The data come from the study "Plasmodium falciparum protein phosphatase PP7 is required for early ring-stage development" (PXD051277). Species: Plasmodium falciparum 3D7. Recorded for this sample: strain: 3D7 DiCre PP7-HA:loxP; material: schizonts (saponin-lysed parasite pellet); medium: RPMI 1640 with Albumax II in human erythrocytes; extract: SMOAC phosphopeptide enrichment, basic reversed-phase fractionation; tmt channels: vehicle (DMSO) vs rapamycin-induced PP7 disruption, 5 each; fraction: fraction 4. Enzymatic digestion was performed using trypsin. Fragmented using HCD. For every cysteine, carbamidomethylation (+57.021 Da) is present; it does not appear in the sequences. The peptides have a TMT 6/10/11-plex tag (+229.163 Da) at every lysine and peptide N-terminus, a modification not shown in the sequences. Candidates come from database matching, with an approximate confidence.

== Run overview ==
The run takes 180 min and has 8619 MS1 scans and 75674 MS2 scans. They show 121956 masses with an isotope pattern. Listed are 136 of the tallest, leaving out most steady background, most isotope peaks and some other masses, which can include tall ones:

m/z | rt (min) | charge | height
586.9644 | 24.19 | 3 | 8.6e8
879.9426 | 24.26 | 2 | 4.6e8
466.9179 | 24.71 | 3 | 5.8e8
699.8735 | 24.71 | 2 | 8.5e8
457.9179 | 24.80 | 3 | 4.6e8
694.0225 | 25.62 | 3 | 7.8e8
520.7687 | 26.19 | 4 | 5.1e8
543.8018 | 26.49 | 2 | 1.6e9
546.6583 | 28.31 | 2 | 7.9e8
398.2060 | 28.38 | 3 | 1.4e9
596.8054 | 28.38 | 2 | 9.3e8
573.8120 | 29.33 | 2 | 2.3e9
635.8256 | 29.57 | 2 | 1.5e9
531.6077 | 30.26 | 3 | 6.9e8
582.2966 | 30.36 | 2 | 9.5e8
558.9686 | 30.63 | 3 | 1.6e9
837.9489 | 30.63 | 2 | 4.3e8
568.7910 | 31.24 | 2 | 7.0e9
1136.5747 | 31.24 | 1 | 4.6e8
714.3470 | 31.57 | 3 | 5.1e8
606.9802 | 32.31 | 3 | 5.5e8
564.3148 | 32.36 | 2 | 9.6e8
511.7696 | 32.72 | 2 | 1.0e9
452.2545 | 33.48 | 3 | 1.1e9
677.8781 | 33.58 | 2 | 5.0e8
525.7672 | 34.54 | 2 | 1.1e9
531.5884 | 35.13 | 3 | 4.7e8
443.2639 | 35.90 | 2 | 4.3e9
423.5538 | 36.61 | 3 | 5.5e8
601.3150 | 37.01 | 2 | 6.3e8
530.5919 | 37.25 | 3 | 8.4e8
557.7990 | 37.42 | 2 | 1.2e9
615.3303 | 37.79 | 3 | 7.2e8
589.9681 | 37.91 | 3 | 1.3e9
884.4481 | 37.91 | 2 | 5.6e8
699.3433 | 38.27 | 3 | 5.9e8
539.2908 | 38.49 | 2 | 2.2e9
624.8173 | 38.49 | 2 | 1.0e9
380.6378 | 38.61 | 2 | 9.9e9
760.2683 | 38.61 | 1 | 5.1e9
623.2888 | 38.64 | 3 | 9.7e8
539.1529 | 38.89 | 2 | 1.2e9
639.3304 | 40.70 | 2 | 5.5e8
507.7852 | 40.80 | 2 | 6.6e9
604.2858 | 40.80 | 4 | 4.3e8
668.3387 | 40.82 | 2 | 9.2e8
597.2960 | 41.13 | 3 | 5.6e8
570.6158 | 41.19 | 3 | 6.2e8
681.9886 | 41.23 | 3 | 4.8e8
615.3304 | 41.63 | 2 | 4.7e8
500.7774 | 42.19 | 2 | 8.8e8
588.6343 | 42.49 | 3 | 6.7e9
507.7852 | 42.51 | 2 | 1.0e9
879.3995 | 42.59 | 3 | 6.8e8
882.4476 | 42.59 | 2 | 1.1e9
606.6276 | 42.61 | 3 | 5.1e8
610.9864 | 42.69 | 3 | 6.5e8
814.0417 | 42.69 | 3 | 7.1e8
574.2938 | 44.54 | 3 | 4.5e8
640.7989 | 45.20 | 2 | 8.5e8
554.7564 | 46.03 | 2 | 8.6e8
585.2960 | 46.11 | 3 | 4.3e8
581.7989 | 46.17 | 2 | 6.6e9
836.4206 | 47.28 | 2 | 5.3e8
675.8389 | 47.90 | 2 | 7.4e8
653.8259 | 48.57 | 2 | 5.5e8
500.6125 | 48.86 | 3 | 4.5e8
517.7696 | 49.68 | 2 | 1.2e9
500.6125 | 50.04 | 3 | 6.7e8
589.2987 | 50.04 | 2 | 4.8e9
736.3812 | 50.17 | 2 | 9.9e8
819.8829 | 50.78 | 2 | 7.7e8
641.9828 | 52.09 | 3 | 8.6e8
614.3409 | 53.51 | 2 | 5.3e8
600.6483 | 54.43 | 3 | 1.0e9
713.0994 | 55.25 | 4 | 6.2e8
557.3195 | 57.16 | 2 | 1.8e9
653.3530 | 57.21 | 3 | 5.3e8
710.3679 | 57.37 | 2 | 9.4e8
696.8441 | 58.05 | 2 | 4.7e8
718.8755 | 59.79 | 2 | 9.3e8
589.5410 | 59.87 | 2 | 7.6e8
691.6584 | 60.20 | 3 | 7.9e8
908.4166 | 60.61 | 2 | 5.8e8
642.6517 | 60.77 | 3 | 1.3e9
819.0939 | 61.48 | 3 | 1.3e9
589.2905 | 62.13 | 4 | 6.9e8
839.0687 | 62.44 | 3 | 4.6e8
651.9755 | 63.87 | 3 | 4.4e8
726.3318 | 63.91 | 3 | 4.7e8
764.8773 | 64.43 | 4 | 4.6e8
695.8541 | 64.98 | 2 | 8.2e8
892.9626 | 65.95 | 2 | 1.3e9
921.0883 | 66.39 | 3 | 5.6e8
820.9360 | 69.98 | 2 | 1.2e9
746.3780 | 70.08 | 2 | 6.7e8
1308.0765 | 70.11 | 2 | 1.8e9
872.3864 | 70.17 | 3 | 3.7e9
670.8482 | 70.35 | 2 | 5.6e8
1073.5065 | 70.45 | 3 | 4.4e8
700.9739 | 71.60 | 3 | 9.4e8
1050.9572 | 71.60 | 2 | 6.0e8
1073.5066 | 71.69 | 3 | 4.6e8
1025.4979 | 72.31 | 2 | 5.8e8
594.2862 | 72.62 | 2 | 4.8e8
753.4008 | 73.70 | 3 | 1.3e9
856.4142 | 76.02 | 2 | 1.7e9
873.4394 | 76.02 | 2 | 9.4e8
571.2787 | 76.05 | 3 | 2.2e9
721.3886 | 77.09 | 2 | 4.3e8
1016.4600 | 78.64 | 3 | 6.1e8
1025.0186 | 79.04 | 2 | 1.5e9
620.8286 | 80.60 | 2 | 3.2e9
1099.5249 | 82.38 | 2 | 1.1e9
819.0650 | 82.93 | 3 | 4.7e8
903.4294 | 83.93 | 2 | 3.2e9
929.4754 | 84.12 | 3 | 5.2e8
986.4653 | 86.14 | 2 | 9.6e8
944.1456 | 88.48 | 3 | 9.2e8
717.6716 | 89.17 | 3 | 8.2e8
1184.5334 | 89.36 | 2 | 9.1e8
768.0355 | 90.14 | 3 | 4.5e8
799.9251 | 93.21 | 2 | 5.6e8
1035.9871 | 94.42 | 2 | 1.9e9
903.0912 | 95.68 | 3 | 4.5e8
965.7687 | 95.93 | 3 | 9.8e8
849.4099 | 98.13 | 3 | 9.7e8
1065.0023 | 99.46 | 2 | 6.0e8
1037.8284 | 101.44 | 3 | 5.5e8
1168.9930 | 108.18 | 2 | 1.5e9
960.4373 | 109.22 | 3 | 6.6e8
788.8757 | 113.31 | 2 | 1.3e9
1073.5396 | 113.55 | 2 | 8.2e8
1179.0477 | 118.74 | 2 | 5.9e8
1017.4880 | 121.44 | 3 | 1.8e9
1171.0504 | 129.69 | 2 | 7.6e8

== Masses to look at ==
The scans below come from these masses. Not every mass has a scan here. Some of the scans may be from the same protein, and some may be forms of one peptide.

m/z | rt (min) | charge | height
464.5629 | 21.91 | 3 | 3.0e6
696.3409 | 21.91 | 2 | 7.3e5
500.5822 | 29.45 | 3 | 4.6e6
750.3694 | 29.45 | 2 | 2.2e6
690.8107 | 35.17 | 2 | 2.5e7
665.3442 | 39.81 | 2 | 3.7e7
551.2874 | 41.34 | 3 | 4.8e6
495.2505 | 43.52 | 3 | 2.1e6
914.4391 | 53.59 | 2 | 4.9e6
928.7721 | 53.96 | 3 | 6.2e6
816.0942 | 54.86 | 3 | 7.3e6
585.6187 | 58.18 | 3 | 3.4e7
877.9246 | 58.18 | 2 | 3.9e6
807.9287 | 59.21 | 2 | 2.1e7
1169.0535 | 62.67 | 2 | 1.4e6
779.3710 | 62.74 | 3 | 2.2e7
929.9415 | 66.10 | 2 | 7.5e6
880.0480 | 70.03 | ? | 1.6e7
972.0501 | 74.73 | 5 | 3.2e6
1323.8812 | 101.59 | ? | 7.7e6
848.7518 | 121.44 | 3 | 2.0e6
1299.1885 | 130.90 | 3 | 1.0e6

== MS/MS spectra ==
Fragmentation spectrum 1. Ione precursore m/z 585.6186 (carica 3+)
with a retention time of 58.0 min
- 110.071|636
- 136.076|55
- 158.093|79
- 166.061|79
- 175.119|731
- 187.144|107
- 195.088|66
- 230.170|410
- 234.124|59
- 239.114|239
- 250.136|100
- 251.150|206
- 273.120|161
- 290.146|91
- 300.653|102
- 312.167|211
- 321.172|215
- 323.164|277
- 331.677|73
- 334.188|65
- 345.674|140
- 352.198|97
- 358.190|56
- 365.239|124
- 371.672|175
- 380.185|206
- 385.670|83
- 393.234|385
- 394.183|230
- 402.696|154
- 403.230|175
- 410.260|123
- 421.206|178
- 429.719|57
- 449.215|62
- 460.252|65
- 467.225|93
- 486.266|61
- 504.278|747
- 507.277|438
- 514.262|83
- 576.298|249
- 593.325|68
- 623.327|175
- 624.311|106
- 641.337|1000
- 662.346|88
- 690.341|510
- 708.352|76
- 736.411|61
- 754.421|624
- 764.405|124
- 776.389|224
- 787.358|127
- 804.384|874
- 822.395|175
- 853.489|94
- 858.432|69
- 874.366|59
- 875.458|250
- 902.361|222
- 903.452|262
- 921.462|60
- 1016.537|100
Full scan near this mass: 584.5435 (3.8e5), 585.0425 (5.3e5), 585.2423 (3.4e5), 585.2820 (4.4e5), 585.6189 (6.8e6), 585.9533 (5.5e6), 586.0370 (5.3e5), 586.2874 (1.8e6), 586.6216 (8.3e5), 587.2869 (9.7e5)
Top hit: YNS(+79.97)NNVIHTIDR, high
Peak assignments: 641.34 -> y5 | 804.38 -> b5-H3PO4 | 504.28 -> y4 | 175.12 -> y1 | 110.07 -> imm H | 754.42 -> y6 | 690.34 -> b4-H3PO4 | 507.28 -> b2 | 230.17 -> intact tag | 393.23 -> b1 | 903.45 -> b6-H3PO4 | 576.30 -> b3-H3PO4 | 239.11 -> HT internal | 902.36 -> b5 | 321.17 -> y5²⁺ | 312.17 -> y5-H2O²⁺ | 251.15 -> IH internal | 403.23 -> y3 | 623.33 -> y5-H2O | 273.12 -> y2-NH3 | 365.24 -> a1 | 624.31 -> y5-NH3 | 1016.54 -> b7-H3PO4 | 352.20 -> IHT internal | 853.49 -> y7 | 467.23 -> HTID internal | 290.15 -> y2 | 158.09 -> y1-NH3 | 334.19 -> IHT-H2O internal | 486.27 -> y4-H2O | 736.41 -> y6-H2O | 874.37 -> a5 | 136.08 -> imm Y

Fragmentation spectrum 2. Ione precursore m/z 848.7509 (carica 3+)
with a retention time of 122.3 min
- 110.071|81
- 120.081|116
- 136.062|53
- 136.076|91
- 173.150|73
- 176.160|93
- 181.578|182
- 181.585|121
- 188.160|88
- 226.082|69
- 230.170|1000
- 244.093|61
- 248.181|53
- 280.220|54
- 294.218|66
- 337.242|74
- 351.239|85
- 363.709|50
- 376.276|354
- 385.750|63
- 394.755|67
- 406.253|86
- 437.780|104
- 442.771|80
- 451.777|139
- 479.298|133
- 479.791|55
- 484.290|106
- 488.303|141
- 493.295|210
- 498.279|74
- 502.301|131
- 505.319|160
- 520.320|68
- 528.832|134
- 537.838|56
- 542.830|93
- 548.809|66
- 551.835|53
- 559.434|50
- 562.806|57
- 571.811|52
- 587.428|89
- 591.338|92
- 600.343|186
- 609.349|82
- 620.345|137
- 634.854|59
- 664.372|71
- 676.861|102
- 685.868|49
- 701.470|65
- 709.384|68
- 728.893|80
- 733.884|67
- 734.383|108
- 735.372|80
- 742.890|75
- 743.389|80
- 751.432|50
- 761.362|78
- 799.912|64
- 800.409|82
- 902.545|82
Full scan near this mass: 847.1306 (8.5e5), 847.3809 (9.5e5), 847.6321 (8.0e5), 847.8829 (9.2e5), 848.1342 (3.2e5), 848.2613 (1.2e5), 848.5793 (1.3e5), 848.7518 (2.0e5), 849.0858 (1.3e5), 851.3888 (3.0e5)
Top hit: REPNISS(+79.97)FIDNLNDDEK, low or REPNIS(+79.97)SFIDNLNDDEK, low
The site of the modification is ambiguous.
Peak assignments, assuming the first: 230.17 -> intact tag | 376.28 -> y1 | 505.32 -> y2 | 620.35 -> y3 | 120.08 -> imm F | 735.37 -> y4 | 743.39 -> b11-H3PO4²⁺ M+1 | 742.89 -> b11-H3PO4²⁺ | 709.38 -> b4-NH3 | 571.81 -> b8-H3PO4²⁺ | 363.71 -> b4²⁺ | 685.87 -> b10-H3PO4²⁺

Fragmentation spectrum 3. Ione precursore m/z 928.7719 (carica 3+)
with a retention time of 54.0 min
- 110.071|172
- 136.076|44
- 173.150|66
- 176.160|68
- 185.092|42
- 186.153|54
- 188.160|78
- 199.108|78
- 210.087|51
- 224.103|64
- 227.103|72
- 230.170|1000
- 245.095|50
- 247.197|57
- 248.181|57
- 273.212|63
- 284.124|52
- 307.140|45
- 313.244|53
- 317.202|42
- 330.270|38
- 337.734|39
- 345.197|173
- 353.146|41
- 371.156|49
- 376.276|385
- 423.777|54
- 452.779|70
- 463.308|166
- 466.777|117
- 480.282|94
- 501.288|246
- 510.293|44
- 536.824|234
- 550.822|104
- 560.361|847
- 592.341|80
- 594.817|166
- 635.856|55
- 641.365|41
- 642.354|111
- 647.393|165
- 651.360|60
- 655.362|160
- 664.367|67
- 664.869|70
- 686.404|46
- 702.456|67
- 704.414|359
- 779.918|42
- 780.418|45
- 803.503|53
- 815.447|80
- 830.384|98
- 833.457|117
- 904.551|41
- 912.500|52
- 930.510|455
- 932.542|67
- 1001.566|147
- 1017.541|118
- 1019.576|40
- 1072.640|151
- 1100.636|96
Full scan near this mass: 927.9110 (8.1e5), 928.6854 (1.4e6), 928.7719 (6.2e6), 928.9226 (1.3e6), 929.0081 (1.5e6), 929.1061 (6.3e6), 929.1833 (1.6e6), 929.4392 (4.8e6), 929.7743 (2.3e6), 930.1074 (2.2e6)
Top hit: SKEGAS(+79.97)Y(+79.97)CNM(+15.99)CKEK, low
Peak assignments: 230.17 -> intact tag | 376.28 -> y1 | 803.50 -> b3 | 136.08 -> imm Y | 317.20 -> b1 | 337.73 -> b2²⁺

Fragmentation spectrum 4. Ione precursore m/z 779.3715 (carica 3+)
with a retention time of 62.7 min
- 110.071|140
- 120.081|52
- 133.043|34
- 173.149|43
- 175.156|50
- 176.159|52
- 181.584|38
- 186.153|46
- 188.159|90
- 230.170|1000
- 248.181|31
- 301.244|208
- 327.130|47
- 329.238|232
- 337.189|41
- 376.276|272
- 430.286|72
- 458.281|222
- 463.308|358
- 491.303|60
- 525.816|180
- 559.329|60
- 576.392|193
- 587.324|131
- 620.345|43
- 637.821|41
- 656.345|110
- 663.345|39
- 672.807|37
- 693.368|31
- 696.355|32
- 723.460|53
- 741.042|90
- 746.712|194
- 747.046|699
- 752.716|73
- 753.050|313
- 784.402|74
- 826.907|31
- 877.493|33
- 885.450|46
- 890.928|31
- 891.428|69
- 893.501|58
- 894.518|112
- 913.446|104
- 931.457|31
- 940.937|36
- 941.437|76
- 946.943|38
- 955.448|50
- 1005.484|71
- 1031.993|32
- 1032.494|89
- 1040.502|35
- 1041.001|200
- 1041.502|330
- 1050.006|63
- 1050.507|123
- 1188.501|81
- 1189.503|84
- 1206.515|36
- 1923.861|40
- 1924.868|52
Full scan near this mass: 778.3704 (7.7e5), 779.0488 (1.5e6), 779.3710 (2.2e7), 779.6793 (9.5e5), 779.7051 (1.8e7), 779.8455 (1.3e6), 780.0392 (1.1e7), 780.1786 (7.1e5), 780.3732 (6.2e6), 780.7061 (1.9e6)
Top hit: VEES(+79.97)QECDRNGFISK, high
Peak assignments: 230.17 -> intact tag | 463.31 -> y2 | 376.28 -> y1 | 329.24 -> b1 | 458.28 -> b2 | 301.24 -> a1 | 746.71 -> precursor-H3PO4³⁺ | 576.39 -> y3 | 525.82 -> y7²⁺ | 587.32 -> b3 | 894.52 -> y6 | 656.35 -> b4-H3PO4 | 913.45 -> b6-H3PO4 | 1189.50 -> b8-H3PO4 M+1 | 1188.50 -> b8-H3PO4 | 784.40 -> b5-H3PO4 | 430.29 -> a2 | 559.33 -> a3 | 723.46 -> y4 | 120.08 -> imm F | 955.45 -> y14-H3PO4²⁺ | 663.35 -> y9²⁺ | 672.81 -> b9-H3PO4²⁺ | 133.04 -> imm C(cam) | 877.49 -> y6-NH3 | 890.93 -> y13-H3PO4²⁺

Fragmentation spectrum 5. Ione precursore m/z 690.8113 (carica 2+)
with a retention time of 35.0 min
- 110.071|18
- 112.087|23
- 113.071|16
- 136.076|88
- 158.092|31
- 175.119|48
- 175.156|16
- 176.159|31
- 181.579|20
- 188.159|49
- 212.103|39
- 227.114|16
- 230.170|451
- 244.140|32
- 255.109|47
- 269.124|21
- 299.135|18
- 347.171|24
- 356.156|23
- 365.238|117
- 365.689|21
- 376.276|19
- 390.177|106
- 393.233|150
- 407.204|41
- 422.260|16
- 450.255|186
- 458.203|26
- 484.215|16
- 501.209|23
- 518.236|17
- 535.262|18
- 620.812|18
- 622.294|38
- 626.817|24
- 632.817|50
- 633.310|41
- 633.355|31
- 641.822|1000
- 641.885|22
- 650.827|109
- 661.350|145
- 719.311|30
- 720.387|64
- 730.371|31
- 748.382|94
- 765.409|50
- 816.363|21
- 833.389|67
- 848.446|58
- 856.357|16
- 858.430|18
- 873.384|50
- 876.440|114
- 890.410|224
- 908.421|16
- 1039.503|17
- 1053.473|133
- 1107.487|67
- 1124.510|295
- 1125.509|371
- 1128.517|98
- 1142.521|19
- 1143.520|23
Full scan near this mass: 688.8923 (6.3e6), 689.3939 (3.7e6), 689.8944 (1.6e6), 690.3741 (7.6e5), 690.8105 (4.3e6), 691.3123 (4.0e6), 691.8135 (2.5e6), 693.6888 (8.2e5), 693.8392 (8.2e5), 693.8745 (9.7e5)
Top hit: YGPNSQYS(+79.97)R, high
Peak assignments: 641.82 -> precursor-H3PO4²⁺ | 230.17 -> intact tag | 890.41 -> y8-H3PO4 | 450.26 -> b2 | 393.23 -> b1 | 661.35 -> b4 | 365.24 -> a1 | 876.44 -> b6 | 748.38 -> b5 | 136.08 -> imm Y | 833.39 -> y7-H3PO4 | 720.39 -> a5 | 848.45 -> a6 | 175.12 -> y1 | 407.20 -> y3-H3PO4 | 212.10 -> PN internal | 622.29 -> y5-H3PO4 | 244.14 -> y2-H3PO4 | 633.36 -> a4 | 158.09 -> y1-NH3 | 730.37 -> b5-H2O | 356.16 -> GPNS internal | 112.09 -> imm R-NH3 | 269.12 -> GPN internal | 299.14 -> PNS internal | 535.26 -> y4-H3PO4 | 858.43 -> b6-H2O | 1039.50 -> b7 | 422.26 -> a2

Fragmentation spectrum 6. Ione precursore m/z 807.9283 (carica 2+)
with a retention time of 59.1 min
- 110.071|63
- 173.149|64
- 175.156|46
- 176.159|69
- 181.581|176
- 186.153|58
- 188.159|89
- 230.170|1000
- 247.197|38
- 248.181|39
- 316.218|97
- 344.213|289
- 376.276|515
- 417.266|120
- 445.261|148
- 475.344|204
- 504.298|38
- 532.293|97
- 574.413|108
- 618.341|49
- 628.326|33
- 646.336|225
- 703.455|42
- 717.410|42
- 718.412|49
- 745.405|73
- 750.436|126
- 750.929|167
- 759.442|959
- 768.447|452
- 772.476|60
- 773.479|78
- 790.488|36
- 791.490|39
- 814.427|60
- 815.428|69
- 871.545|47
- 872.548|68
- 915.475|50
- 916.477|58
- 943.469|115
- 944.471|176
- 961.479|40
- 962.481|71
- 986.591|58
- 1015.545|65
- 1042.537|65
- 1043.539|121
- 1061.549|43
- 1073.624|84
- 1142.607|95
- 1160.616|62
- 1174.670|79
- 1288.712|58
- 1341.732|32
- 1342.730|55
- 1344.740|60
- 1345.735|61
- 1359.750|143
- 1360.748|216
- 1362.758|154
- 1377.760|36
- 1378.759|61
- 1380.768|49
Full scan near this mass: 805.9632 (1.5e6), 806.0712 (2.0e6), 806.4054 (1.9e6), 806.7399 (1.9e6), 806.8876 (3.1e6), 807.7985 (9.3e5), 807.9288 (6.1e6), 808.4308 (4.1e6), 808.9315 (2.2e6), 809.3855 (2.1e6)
Top hit: NTSNVS(+79.97)EVVK, high
Peak assignments: 230.17 -> intact tag | 376.28 -> y1 | 344.21 -> b1 | 646.34 -> b4 | 475.34 -> y2 | 445.26 -> b2 | 417.27 -> a2 | 943.47 -> b7-H3PO4 | 574.41 -> y3 | 316.22 -> a1 | 532.29 -> b3 | 745.41 -> b5 | 1042.54 -> b8-H3PO4 | 772.48 -> y5-H3PO4 | 814.43 -> b6-H3PO4 | 618.34 -> a4 | 871.55 -> y6-H3PO4 | 703.46 -> y4 | 717.41 -> a5 | 504.30 -> a3 | 628.33 -> b4-H2O

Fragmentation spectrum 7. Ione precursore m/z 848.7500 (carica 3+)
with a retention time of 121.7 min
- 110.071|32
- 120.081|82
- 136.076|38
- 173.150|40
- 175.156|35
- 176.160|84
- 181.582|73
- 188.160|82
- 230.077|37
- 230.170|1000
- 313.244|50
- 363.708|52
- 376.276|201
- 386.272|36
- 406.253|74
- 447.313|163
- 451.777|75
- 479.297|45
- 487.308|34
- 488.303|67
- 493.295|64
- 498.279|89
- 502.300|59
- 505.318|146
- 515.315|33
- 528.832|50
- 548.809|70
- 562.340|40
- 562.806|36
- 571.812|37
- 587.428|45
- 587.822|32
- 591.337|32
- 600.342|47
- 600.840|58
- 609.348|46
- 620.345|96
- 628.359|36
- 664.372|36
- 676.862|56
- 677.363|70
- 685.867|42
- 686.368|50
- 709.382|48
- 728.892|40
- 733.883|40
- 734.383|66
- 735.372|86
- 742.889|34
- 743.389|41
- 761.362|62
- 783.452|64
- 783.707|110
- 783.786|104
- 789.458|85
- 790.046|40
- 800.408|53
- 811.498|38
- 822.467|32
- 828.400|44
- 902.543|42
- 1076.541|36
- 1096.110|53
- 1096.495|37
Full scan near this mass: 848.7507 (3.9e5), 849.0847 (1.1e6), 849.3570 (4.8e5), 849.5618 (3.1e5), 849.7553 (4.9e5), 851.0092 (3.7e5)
Top hit: REPNISS(+79.97)FIDNLNDDEK, low or REPNIS(+79.97)SFIDNLNDDEK, very low
The site of the modification is ambiguous.
Peak assignments, assuming the first: 230.17 -> intact tag | 376.28 -> y1 | 505.32 -> y2 | 620.35 -> y3 | 735.37 -> y4 | 120.08 -> imm F | 363.71 -> b4²⁺ | 686.37 -> b10-H3PO4²⁺ M+1 | 709.38 -> b4-NH3 | 685.87 -> b10-H3PO4²⁺ | 743.39 -> b11-H3PO4²⁺ M+1 | 571.81 -> b8-H3PO4²⁺ | 386.27 -> b1 | 628.36 -> b9-H3PO4²⁺ | 1076.54 -> y7 | 487.31 -> y2-H2O | 742.89 -> b11-H3PO4²⁺ | 515.32 -> b2 | 822.47 -> b5-NH3

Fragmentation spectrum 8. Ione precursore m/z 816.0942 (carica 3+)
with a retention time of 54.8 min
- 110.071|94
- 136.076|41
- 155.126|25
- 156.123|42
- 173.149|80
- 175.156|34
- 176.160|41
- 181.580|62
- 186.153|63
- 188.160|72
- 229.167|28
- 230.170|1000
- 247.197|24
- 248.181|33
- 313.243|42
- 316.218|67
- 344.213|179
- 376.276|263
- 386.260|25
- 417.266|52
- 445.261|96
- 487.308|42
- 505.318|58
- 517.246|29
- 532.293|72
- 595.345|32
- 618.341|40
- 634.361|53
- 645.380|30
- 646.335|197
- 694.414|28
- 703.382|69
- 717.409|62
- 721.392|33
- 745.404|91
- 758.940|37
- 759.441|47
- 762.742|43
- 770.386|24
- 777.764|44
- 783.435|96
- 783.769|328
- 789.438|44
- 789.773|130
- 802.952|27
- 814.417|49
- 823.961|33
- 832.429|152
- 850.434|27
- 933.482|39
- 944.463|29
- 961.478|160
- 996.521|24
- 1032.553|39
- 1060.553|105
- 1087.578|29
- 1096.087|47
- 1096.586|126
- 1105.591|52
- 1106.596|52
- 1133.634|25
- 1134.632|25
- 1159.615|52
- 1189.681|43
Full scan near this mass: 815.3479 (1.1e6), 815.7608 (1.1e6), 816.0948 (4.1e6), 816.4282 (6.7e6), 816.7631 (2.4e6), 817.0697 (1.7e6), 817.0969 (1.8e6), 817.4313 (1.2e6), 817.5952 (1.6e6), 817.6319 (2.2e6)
Relative to scan 6, the neutral mass is about 831.42 Da heavier. Recurring here: that scan's b1, b2, b3, b4, b5 and y1.
Top hit: NTSNVSEVVKES(+79.97)EEK, high
Peak assignments: 230.17 -> intact tag | 376.28 -> y1 | 646.34 -> b4 | 344.21 -> b1 | 961.48 -> b7 | 832.43 -> b6 | 1060.55 -> b8 | 445.26 -> b2 | 783.44 -> precursor-H3PO4³⁺ | 745.40 -> b5 | 532.29 -> b3 | 703.38 -> y4-H3PO4 | 316.22 -> a1 | 717.41 -> a5 | 505.32 -> y2 | 634.36 -> y3 | 417.27 -> a2 | 1159.62 -> b9 | 814.42 -> b6-H2O | 759.44 -> b10²⁺ M+1 | 1189.68 -> y6-H3PO4 | 487.31 -> y2-H2O | 618.34 -> a4 | 1032.55 -> a8 | 933.48 -> a7 | 758.94 -> b10²⁺ | 595.35 -> y6-H3PO4²⁺ | 694.41 -> y8-H3PO4²⁺

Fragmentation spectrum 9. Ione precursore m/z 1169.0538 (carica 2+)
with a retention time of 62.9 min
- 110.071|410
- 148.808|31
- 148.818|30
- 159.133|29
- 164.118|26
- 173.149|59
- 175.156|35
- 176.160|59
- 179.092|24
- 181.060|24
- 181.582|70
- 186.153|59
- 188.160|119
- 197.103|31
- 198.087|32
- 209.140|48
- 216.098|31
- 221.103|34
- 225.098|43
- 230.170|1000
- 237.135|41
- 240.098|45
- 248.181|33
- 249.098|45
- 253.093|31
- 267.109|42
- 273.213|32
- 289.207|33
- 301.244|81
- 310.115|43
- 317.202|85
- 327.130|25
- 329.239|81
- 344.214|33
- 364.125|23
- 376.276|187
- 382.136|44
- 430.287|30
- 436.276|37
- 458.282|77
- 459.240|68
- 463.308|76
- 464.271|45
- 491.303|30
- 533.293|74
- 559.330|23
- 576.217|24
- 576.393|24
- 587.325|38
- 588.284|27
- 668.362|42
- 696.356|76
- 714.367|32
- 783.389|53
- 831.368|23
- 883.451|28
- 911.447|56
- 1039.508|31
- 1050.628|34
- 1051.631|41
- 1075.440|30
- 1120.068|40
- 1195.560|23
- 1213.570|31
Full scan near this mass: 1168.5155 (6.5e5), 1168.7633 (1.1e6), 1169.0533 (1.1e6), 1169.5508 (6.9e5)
Top hit: VEES(+79.97)QECDRNGFISK via the M+1 peak, high
Peak assignments: 230.17 -> intact tag | 376.28 -> y1 | 329.24 -> b1 | 301.24 -> a1 | 458.28 -> b2 | 463.31 -> y2 | 783.39 -> y11-NH3²⁺ | 1051.63 -> y7 M+1 | 587.33 -> b3 | 1050.63 -> y7 | 430.29 -> a2 | 576.39 -> y3 | 559.33 -> a3

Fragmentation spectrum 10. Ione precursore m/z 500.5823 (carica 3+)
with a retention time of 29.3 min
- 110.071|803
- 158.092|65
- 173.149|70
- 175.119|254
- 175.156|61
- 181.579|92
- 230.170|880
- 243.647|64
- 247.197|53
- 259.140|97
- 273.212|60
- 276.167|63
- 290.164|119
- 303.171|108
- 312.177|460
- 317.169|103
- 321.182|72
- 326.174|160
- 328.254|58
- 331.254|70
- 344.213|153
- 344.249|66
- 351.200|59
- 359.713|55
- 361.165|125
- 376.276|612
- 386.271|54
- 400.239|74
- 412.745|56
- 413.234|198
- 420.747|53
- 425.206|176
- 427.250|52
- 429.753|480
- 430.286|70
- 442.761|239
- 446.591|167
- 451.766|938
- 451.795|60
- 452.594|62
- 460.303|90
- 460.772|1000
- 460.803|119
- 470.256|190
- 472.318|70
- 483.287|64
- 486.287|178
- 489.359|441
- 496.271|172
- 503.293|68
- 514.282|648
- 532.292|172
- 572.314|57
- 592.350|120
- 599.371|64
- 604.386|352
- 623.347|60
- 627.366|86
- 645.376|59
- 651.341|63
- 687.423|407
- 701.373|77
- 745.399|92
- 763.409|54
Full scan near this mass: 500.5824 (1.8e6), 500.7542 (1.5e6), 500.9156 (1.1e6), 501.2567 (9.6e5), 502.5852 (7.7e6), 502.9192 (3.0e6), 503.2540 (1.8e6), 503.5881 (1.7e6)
Top hit: NS(+79.97)THM(+15.99)DLK, fairly high or NST(+79.97)HM(+15.99)DLK, very low
The site of the modification is ambiguous.
Peak assignments, assuming the first: 230.17 -> intact tag | 110.07 -> imm H | 514.28 -> b3-H3PO4 | 376.28 -> y1 | 489.36 -> y2 | 687.42 -> y4-CH4SO | 604.39 -> y3 | 413.23 -> b2-H3PO4 | 326.17 -> b4-H3PO4²⁺ | 344.21 -> b1 | 651.34 -> b4-H3PO4

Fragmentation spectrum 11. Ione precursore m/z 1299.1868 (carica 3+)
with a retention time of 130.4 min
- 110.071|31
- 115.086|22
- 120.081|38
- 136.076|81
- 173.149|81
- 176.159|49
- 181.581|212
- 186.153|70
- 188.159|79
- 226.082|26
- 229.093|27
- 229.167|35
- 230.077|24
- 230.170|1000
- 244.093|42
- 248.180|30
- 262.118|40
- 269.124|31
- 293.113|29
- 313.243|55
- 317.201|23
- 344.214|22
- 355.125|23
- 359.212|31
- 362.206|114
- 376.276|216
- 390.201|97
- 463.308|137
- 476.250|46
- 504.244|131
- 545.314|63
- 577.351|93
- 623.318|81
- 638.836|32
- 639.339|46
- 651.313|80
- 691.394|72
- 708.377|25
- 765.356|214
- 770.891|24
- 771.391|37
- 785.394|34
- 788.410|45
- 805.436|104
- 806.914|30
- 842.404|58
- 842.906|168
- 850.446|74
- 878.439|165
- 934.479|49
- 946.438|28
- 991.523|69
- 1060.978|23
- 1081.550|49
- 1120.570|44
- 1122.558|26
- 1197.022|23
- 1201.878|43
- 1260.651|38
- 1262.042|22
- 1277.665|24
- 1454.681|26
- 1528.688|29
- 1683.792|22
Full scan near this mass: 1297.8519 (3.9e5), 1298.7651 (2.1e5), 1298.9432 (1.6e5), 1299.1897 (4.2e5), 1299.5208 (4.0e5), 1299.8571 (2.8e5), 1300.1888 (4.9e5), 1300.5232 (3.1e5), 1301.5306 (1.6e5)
Top hit: CNFNIIERYEDS(+79.97)S(+79.97)S(+79.97)EEENEFENNNSK, fairly high
Peak assignments: 230.17 -> intact tag | 376.28 -> y1 | 765.36 -> b4 | 878.44 -> b5 | 463.31 -> y2 | 504.24 -> b2 | 362.21 -> a1 | 805.44 -> y5 | 390.20 -> b1 | 577.35 -> y3 | 623.32 -> a3 | 136.08 -> imm Y | 651.31 -> b3 | 850.45 -> a5 | 691.39 -> y4 | 991.52 -> b6 | 842.40 -> b11²⁺ | 934.48 -> y6 | 1081.55 -> y7 | 476.25 -> a2 | 639.34 -> b8²⁺ M+1 | 788.41 -> y5-NH3 | 1120.57 -> b7 | 244.09 -> EN internal | 262.12 -> NF internal | 120.08 -> imm F | 638.84 -> b8²⁺ | 293.11 -> YE internal | 229.09 -> NN internal | 226.08 -> EN-H2O internal | 1683.79 -> b11

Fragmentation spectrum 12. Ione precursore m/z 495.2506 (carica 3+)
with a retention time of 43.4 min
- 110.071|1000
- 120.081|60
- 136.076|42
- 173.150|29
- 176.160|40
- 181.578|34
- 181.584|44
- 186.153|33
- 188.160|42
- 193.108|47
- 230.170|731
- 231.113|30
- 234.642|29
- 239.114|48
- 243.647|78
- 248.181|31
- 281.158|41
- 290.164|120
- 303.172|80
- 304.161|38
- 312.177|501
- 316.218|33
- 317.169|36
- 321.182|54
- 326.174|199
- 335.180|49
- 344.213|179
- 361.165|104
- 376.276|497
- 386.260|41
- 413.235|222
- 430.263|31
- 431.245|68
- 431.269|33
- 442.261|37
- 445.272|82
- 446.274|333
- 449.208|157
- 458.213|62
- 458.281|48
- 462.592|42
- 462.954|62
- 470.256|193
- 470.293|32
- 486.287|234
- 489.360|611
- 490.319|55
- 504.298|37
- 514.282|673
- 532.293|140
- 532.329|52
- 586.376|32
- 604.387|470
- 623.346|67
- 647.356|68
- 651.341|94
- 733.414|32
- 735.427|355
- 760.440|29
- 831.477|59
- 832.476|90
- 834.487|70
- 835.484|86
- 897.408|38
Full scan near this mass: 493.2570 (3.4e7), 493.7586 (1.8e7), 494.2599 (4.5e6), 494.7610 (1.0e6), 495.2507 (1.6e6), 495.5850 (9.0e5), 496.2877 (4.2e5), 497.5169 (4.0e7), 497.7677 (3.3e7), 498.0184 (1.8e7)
Compared with scan 10, this peptide measures about 16.00 Da lighter. Recurring here: scan 10's b1, y1, y2 and y3.
Top hit: NST(+79.97)HMDLK, medium or NS(+79.97)THMDLK, very low
The site of the modification is ambiguous.
Peak assignments, assuming the first: 110.07 -> imm H | 230.17 -> intact tag | 514.28 -> b3-H3PO4 | 489.36 -> y2 | 376.28 -> y1 | 604.39 -> y3 | 735.43 -> y4 | 413.24 -> b2-H2O | 326.17 -> b4-H3PO4²⁺ | 344.21 -> b1 | 449.21 -> b6-H3PO4²⁺ | 651.34 -> b4-H3PO4 | 431.25 -> b2 | 462.59 -> precursor-H3PO4³⁺ | 897.41 -> b6-H3PO4 | 316.22 -> a1 | 586.38 -> y3-H2O

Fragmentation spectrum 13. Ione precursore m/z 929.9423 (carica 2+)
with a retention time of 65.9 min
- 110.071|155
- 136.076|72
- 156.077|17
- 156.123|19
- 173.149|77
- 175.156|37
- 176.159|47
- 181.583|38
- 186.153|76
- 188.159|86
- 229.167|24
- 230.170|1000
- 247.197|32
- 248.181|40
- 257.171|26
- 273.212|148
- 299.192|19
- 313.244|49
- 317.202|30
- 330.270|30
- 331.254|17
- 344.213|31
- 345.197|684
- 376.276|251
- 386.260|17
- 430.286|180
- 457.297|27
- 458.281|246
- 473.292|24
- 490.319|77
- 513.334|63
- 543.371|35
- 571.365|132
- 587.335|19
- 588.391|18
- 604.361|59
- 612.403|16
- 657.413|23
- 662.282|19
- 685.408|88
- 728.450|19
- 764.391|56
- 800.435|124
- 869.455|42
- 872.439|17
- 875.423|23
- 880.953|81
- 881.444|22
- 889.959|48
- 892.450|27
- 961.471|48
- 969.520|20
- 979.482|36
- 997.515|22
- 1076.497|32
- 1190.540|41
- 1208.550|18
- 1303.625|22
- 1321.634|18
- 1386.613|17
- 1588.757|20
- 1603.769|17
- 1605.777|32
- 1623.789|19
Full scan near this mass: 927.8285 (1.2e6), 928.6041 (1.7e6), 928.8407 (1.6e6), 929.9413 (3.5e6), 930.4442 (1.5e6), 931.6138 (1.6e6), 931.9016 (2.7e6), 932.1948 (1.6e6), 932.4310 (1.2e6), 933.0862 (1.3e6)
Top hit: DILNDS(+79.97)QCNNK, high
Peak assignments: 230.17 -> intact tag | 345.20 -> b1 | 376.28 -> y1 | 458.28 -> b2 | 430.29 -> a2 | 571.37 -> b3 | 800.44 -> b5 | 685.41 -> b4 | 880.95 -> precursor-H3PO4²⁺ | 490.32 -> y2 | 604.36 -> y3 | 764.39 -> y4 | 961.47 -> y6-H3PO4 | 869.46 -> b6-H3PO4 | 1190.54 -> y8-H3PO4 | 543.37 -> a3 | 1076.50 -> y7-H3PO4 | 317.20 -> a1 | 892.45 -> y5 | 473.29 -> y2-NH3 | 875.42 -> y5-NH3 | 657.41 -> a4 | 1303.63 -> y9-H3PO4 | 997.52 -> b7-H3PO4 | 587.34 -> y3-NH3

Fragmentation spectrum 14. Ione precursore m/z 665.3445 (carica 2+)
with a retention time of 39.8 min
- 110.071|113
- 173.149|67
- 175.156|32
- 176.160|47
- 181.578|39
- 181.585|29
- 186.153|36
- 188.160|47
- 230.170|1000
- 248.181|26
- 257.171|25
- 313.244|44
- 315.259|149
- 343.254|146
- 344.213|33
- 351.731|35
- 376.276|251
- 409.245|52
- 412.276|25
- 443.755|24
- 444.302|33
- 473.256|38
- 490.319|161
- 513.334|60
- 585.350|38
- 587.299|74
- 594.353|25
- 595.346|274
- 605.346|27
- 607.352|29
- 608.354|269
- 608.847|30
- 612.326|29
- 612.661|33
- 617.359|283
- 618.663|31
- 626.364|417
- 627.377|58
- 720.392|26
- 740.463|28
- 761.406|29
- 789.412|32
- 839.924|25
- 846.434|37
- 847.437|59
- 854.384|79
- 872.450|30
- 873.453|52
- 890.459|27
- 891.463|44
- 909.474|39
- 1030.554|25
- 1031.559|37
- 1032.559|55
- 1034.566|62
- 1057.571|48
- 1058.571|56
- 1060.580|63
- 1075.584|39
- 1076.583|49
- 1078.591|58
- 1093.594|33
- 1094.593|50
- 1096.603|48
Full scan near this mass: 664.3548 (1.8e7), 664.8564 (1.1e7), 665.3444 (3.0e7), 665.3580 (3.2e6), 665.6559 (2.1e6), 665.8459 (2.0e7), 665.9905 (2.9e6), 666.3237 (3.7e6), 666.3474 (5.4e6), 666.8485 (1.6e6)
Top hit: IS(+79.97)TNDNK, low or ITS(+79.97)NDNK, very low
Peak assignments, assuming the first: 230.17 -> intact tag | 376.28 -> y1 | 490.32 -> y2 | 315.26 -> a1 | 343.25 -> b1 | 627.38 -> b4-H3PO4 | 605.35 -> y3 | 412.28 -> b2-H3PO4

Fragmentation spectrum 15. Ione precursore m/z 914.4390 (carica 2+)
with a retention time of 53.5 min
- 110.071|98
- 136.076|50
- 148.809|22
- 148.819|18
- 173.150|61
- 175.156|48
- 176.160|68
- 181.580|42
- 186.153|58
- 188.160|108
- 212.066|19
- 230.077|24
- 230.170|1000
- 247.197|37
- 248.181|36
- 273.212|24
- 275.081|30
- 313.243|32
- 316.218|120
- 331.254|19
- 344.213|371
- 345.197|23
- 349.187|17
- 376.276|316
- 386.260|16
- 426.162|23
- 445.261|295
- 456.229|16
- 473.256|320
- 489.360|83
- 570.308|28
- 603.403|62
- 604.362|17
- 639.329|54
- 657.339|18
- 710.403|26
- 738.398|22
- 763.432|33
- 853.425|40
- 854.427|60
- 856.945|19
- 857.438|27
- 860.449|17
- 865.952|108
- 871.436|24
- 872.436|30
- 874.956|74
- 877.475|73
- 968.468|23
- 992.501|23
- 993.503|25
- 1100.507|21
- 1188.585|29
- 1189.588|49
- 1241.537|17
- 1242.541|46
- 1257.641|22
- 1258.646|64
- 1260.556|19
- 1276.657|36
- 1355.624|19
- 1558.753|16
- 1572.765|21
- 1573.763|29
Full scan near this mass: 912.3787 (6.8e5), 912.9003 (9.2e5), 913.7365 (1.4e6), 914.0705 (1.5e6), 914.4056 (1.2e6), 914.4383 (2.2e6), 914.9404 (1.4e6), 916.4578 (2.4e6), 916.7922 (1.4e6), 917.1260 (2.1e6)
Top hit: NEPS(+79.97)VDNCNIK, high
Peak assignments: 230.17 -> intact tag | 344.21 -> b1 | 473.26 -> b2 | 376.28 -> y1 | 445.26 -> a2 | 316.22 -> a1 | 489.36 -> y2 | 877.48 -> y5 | 603.40 -> y3 | 639.33 -> b4-H3PO4 | 853.43 -> b6-H3PO4 | 763.43 -> y4 | 275.08 -> NC internal | 570.31 -> b3 | 993.50 -> y6 M+1 | 230.08 -> DN internal | 992.50 -> y6 | 738.40 -> b5-H3PO4 | 1257.64 -> y9-H3PO4 | 1355.62 -> y9 | 1241.54 -> b9-H3PO4 | 860.45 -> y5-NH3 | 456.23 -> b2-NH3

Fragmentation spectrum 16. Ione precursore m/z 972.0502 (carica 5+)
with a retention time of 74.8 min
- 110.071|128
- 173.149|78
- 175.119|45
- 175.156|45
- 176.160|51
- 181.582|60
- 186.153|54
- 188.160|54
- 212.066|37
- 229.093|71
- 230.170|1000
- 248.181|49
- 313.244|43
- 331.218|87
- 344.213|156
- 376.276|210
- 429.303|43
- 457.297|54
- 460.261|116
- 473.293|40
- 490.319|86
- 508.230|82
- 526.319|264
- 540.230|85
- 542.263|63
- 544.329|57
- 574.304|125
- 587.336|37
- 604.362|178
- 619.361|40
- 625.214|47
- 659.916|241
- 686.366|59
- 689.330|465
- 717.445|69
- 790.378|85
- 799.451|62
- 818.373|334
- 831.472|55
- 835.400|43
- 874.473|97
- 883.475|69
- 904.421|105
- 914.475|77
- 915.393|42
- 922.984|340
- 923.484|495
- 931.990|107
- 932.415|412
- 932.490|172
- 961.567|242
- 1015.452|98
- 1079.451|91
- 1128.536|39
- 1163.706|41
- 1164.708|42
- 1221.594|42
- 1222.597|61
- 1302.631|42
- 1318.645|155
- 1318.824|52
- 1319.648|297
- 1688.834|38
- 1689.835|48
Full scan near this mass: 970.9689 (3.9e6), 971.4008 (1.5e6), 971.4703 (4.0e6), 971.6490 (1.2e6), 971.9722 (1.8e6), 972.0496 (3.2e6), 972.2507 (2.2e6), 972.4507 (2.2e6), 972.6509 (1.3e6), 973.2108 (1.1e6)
Top hit: TENDENM(+15.99)LNNNT(+79.97)IEHS(+79.97)EEKDSDNNDKPFINNK via the M+1 peak, low or TENDENM(+15.99)LNNNTIEHS(+79.97)EEKDS(+79.97)DNNDKPFINNK via the M+1 peak, very low or TENDENM(+15.99)LNNNT(+79.97)IEHSEEKDS(+79.97)DNNDKPFINNK via the M+1 peak, very low
The site of the modification is ambiguous.
Peak assignments, assuming the first: 230.17 -> intact tag | 689.33 -> b4 | 932.42 -> b6 | 818.37 -> b5 | 961.57 -> y6 | 659.92 -> y7²⁺ | 376.28 -> y1 | 604.36 -> y3 | 110.07 -> imm H | 574.30 -> b3 | 460.26 -> b2 | 904.42 -> a6 | 1015.45 -> b7-CH4SO | 1079.45 -> b7 | 331.22 -> b1 | 490.32 -> y2 | 790.38 -> a5 | 229.09 -> NN internal | 717.45 -> y4 | 831.47 -> y10²⁺ | 1318.82 -> y7 | 915.39 -> b6-NH3 | 473.29 -> y2-NH3 | 1128.54 -> b8-CH4SO | 587.34 -> y3-NH3

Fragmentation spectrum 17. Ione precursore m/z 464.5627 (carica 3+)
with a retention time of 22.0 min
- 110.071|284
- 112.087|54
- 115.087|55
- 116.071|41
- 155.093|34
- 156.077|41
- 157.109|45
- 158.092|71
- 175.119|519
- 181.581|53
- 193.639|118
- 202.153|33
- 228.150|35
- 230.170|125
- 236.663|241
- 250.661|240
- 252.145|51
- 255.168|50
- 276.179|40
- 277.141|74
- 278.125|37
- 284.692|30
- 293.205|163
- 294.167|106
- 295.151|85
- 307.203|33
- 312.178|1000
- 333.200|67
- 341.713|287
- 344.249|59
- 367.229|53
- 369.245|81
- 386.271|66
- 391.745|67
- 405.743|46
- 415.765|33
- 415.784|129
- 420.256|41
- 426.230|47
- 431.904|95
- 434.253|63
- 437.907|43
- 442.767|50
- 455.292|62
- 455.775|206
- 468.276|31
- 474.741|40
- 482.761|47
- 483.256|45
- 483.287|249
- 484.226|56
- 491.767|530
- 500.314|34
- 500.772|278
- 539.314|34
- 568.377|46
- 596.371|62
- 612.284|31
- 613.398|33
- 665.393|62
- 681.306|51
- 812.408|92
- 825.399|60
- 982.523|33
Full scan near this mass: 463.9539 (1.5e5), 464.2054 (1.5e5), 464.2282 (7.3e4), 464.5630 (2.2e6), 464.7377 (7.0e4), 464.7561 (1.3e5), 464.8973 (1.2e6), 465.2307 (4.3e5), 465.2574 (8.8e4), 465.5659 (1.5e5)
Top hit: RNIS(+79.97)QGDHR, high
Peak assignments: 312.18 -> y2 | 491.77 -> b7-H3PO4²⁺ | 175.12 -> y1 | 341.71 -> b4-H3PO4²⁺ | 110.07 -> imm H | 483.29 -> b2-NH3 | 250.66 -> b2²⁺ | 230.17 -> intact tag | 193.64 -> b1²⁺ | 294.17 -> y2-H2O | 431.90 -> precursor-H3PO4³⁺ | 295.15 -> y2-NH3 | 158.09 -> y1-NH3 | 386.27 -> b1 | 434.25 -> b6-H3PO4²⁺ | 596.37 -> b3-NH3 | 484.23 -> y4 | 112.09 -> imm R-NH3 | 681.31 -> y6-H3PO4 | 405.74 -> b5-H3PO4²⁺ | 157.11 -> y1-H2O | 500.31 -> b2 | 613.40 -> b3 | 982.52 -> b7-H3PO4 | 307.20 -> b3²⁺ | 612.28 -> y5

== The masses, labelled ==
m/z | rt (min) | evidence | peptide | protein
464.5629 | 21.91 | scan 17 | RNIS(+79.97)QGDHR | Protein phosphatase PPM4, putative (Q8I4U1)
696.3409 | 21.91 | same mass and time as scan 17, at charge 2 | RNIS(+79.97)QGDHR | Protein phosphatase PPM4, putative (Q8I4U1)
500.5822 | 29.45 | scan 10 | NS(+79.97)THM(+15.99)DLK (site uncertain) | Guanidine nucleotide exchange factor (Q8I418)
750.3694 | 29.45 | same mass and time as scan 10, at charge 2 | NS(+79.97)THM(+15.99)DLK (site uncertain) | Guanidine nucleotide exchange factor (Q8I418)
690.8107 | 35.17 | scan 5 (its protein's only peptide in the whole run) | YGPNSQYS(+79.97)R | Ras-related protein Rab-2 (Q8I5A9) (rests on one peptide)
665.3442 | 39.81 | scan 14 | IS(+79.97)TNDNK (only a guess) | -
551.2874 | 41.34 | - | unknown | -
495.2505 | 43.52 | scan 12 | NST(+79.97)HMDLK (site uncertain) | Guanidine nucleotide exchange factor (Q8I418)
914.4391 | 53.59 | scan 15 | NEPS(+79.97)VDNCNIK | Protein phosphatase PPM4, putative (Q8I4U1)
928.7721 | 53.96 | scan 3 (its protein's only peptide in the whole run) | SKEGAS(+79.97)Y(+79.97)CNM(+15.99)CKEK (only a guess) | VAR2CSA (A7KYF6), if the peptide is right (rests on one peptide)
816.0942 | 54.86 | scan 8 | NTSNVSEVVKES(+79.97)EEK | Protein phosphatase PPM4, putative (Q8I4U1)
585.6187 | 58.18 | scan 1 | YNS(+79.97)NNVIHTIDR | Protein phosphatase PPM4, putative (Q8I4U1)
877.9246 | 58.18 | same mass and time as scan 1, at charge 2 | YNS(+79.97)NNVIHTIDR | Protein phosphatase PPM4, putative (Q8I4U1)
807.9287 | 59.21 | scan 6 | NTSNVS(+79.97)EVVK | Protein phosphatase PPM4, putative (Q8I4U1)
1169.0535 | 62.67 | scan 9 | VEES(+79.97)QECDRNGFISK via the M+1 peak | Protein phosphatase PPM4, putative (Q8I4U1)
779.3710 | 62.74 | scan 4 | VEES(+79.97)QECDRNGFISK | Protein phosphatase PPM4, putative (Q8I4U1)
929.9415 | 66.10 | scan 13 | DILNDS(+79.97)QCNNK | Protein phosphatase PPM4, putative (Q8I4U1)
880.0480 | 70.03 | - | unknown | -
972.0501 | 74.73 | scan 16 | TENDENM(+15.99)LNNNT(+79.97)IEHS(+79.97)EEKDSDNNDKPFINNK via the M+1 peak (site uncertain) | Protein phosphatase PPM4, putative (Q8I4U1)
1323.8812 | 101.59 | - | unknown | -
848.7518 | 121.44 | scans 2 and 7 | REPNISS(+79.97)FIDNLNDDEK (site uncertain) | Guanidine nucleotide exchange factor (Q8I418)
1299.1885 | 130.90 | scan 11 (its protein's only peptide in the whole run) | CNFNIIERYEDS(+79.97)S(+79.97)S(+79.97)EEENEFENNNSK | RNA polymerase II-associated protein 1, putative (Q8IJ79) (rests on one peptide)

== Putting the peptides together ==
- Scans 1, 4, 6, 8, 9, 13, 15, 16 and 17: 8 peptides of Protein phosphatase PPM4, putative (PF3D7_1249300, Q8I4U1). These scans cover residues 131-162, 184-198, 262-272, 276-286, 374-388, 576-584 and 636-647 of its 1027 residues.
- Scans 2, 7, 10 and 12: 2 peptides of Guanidine nucleotide exchange factor (PF3D7_0508500, Q8I418). These scans cover residues 1584-1591 and 1712-1728 of its 2606 residues.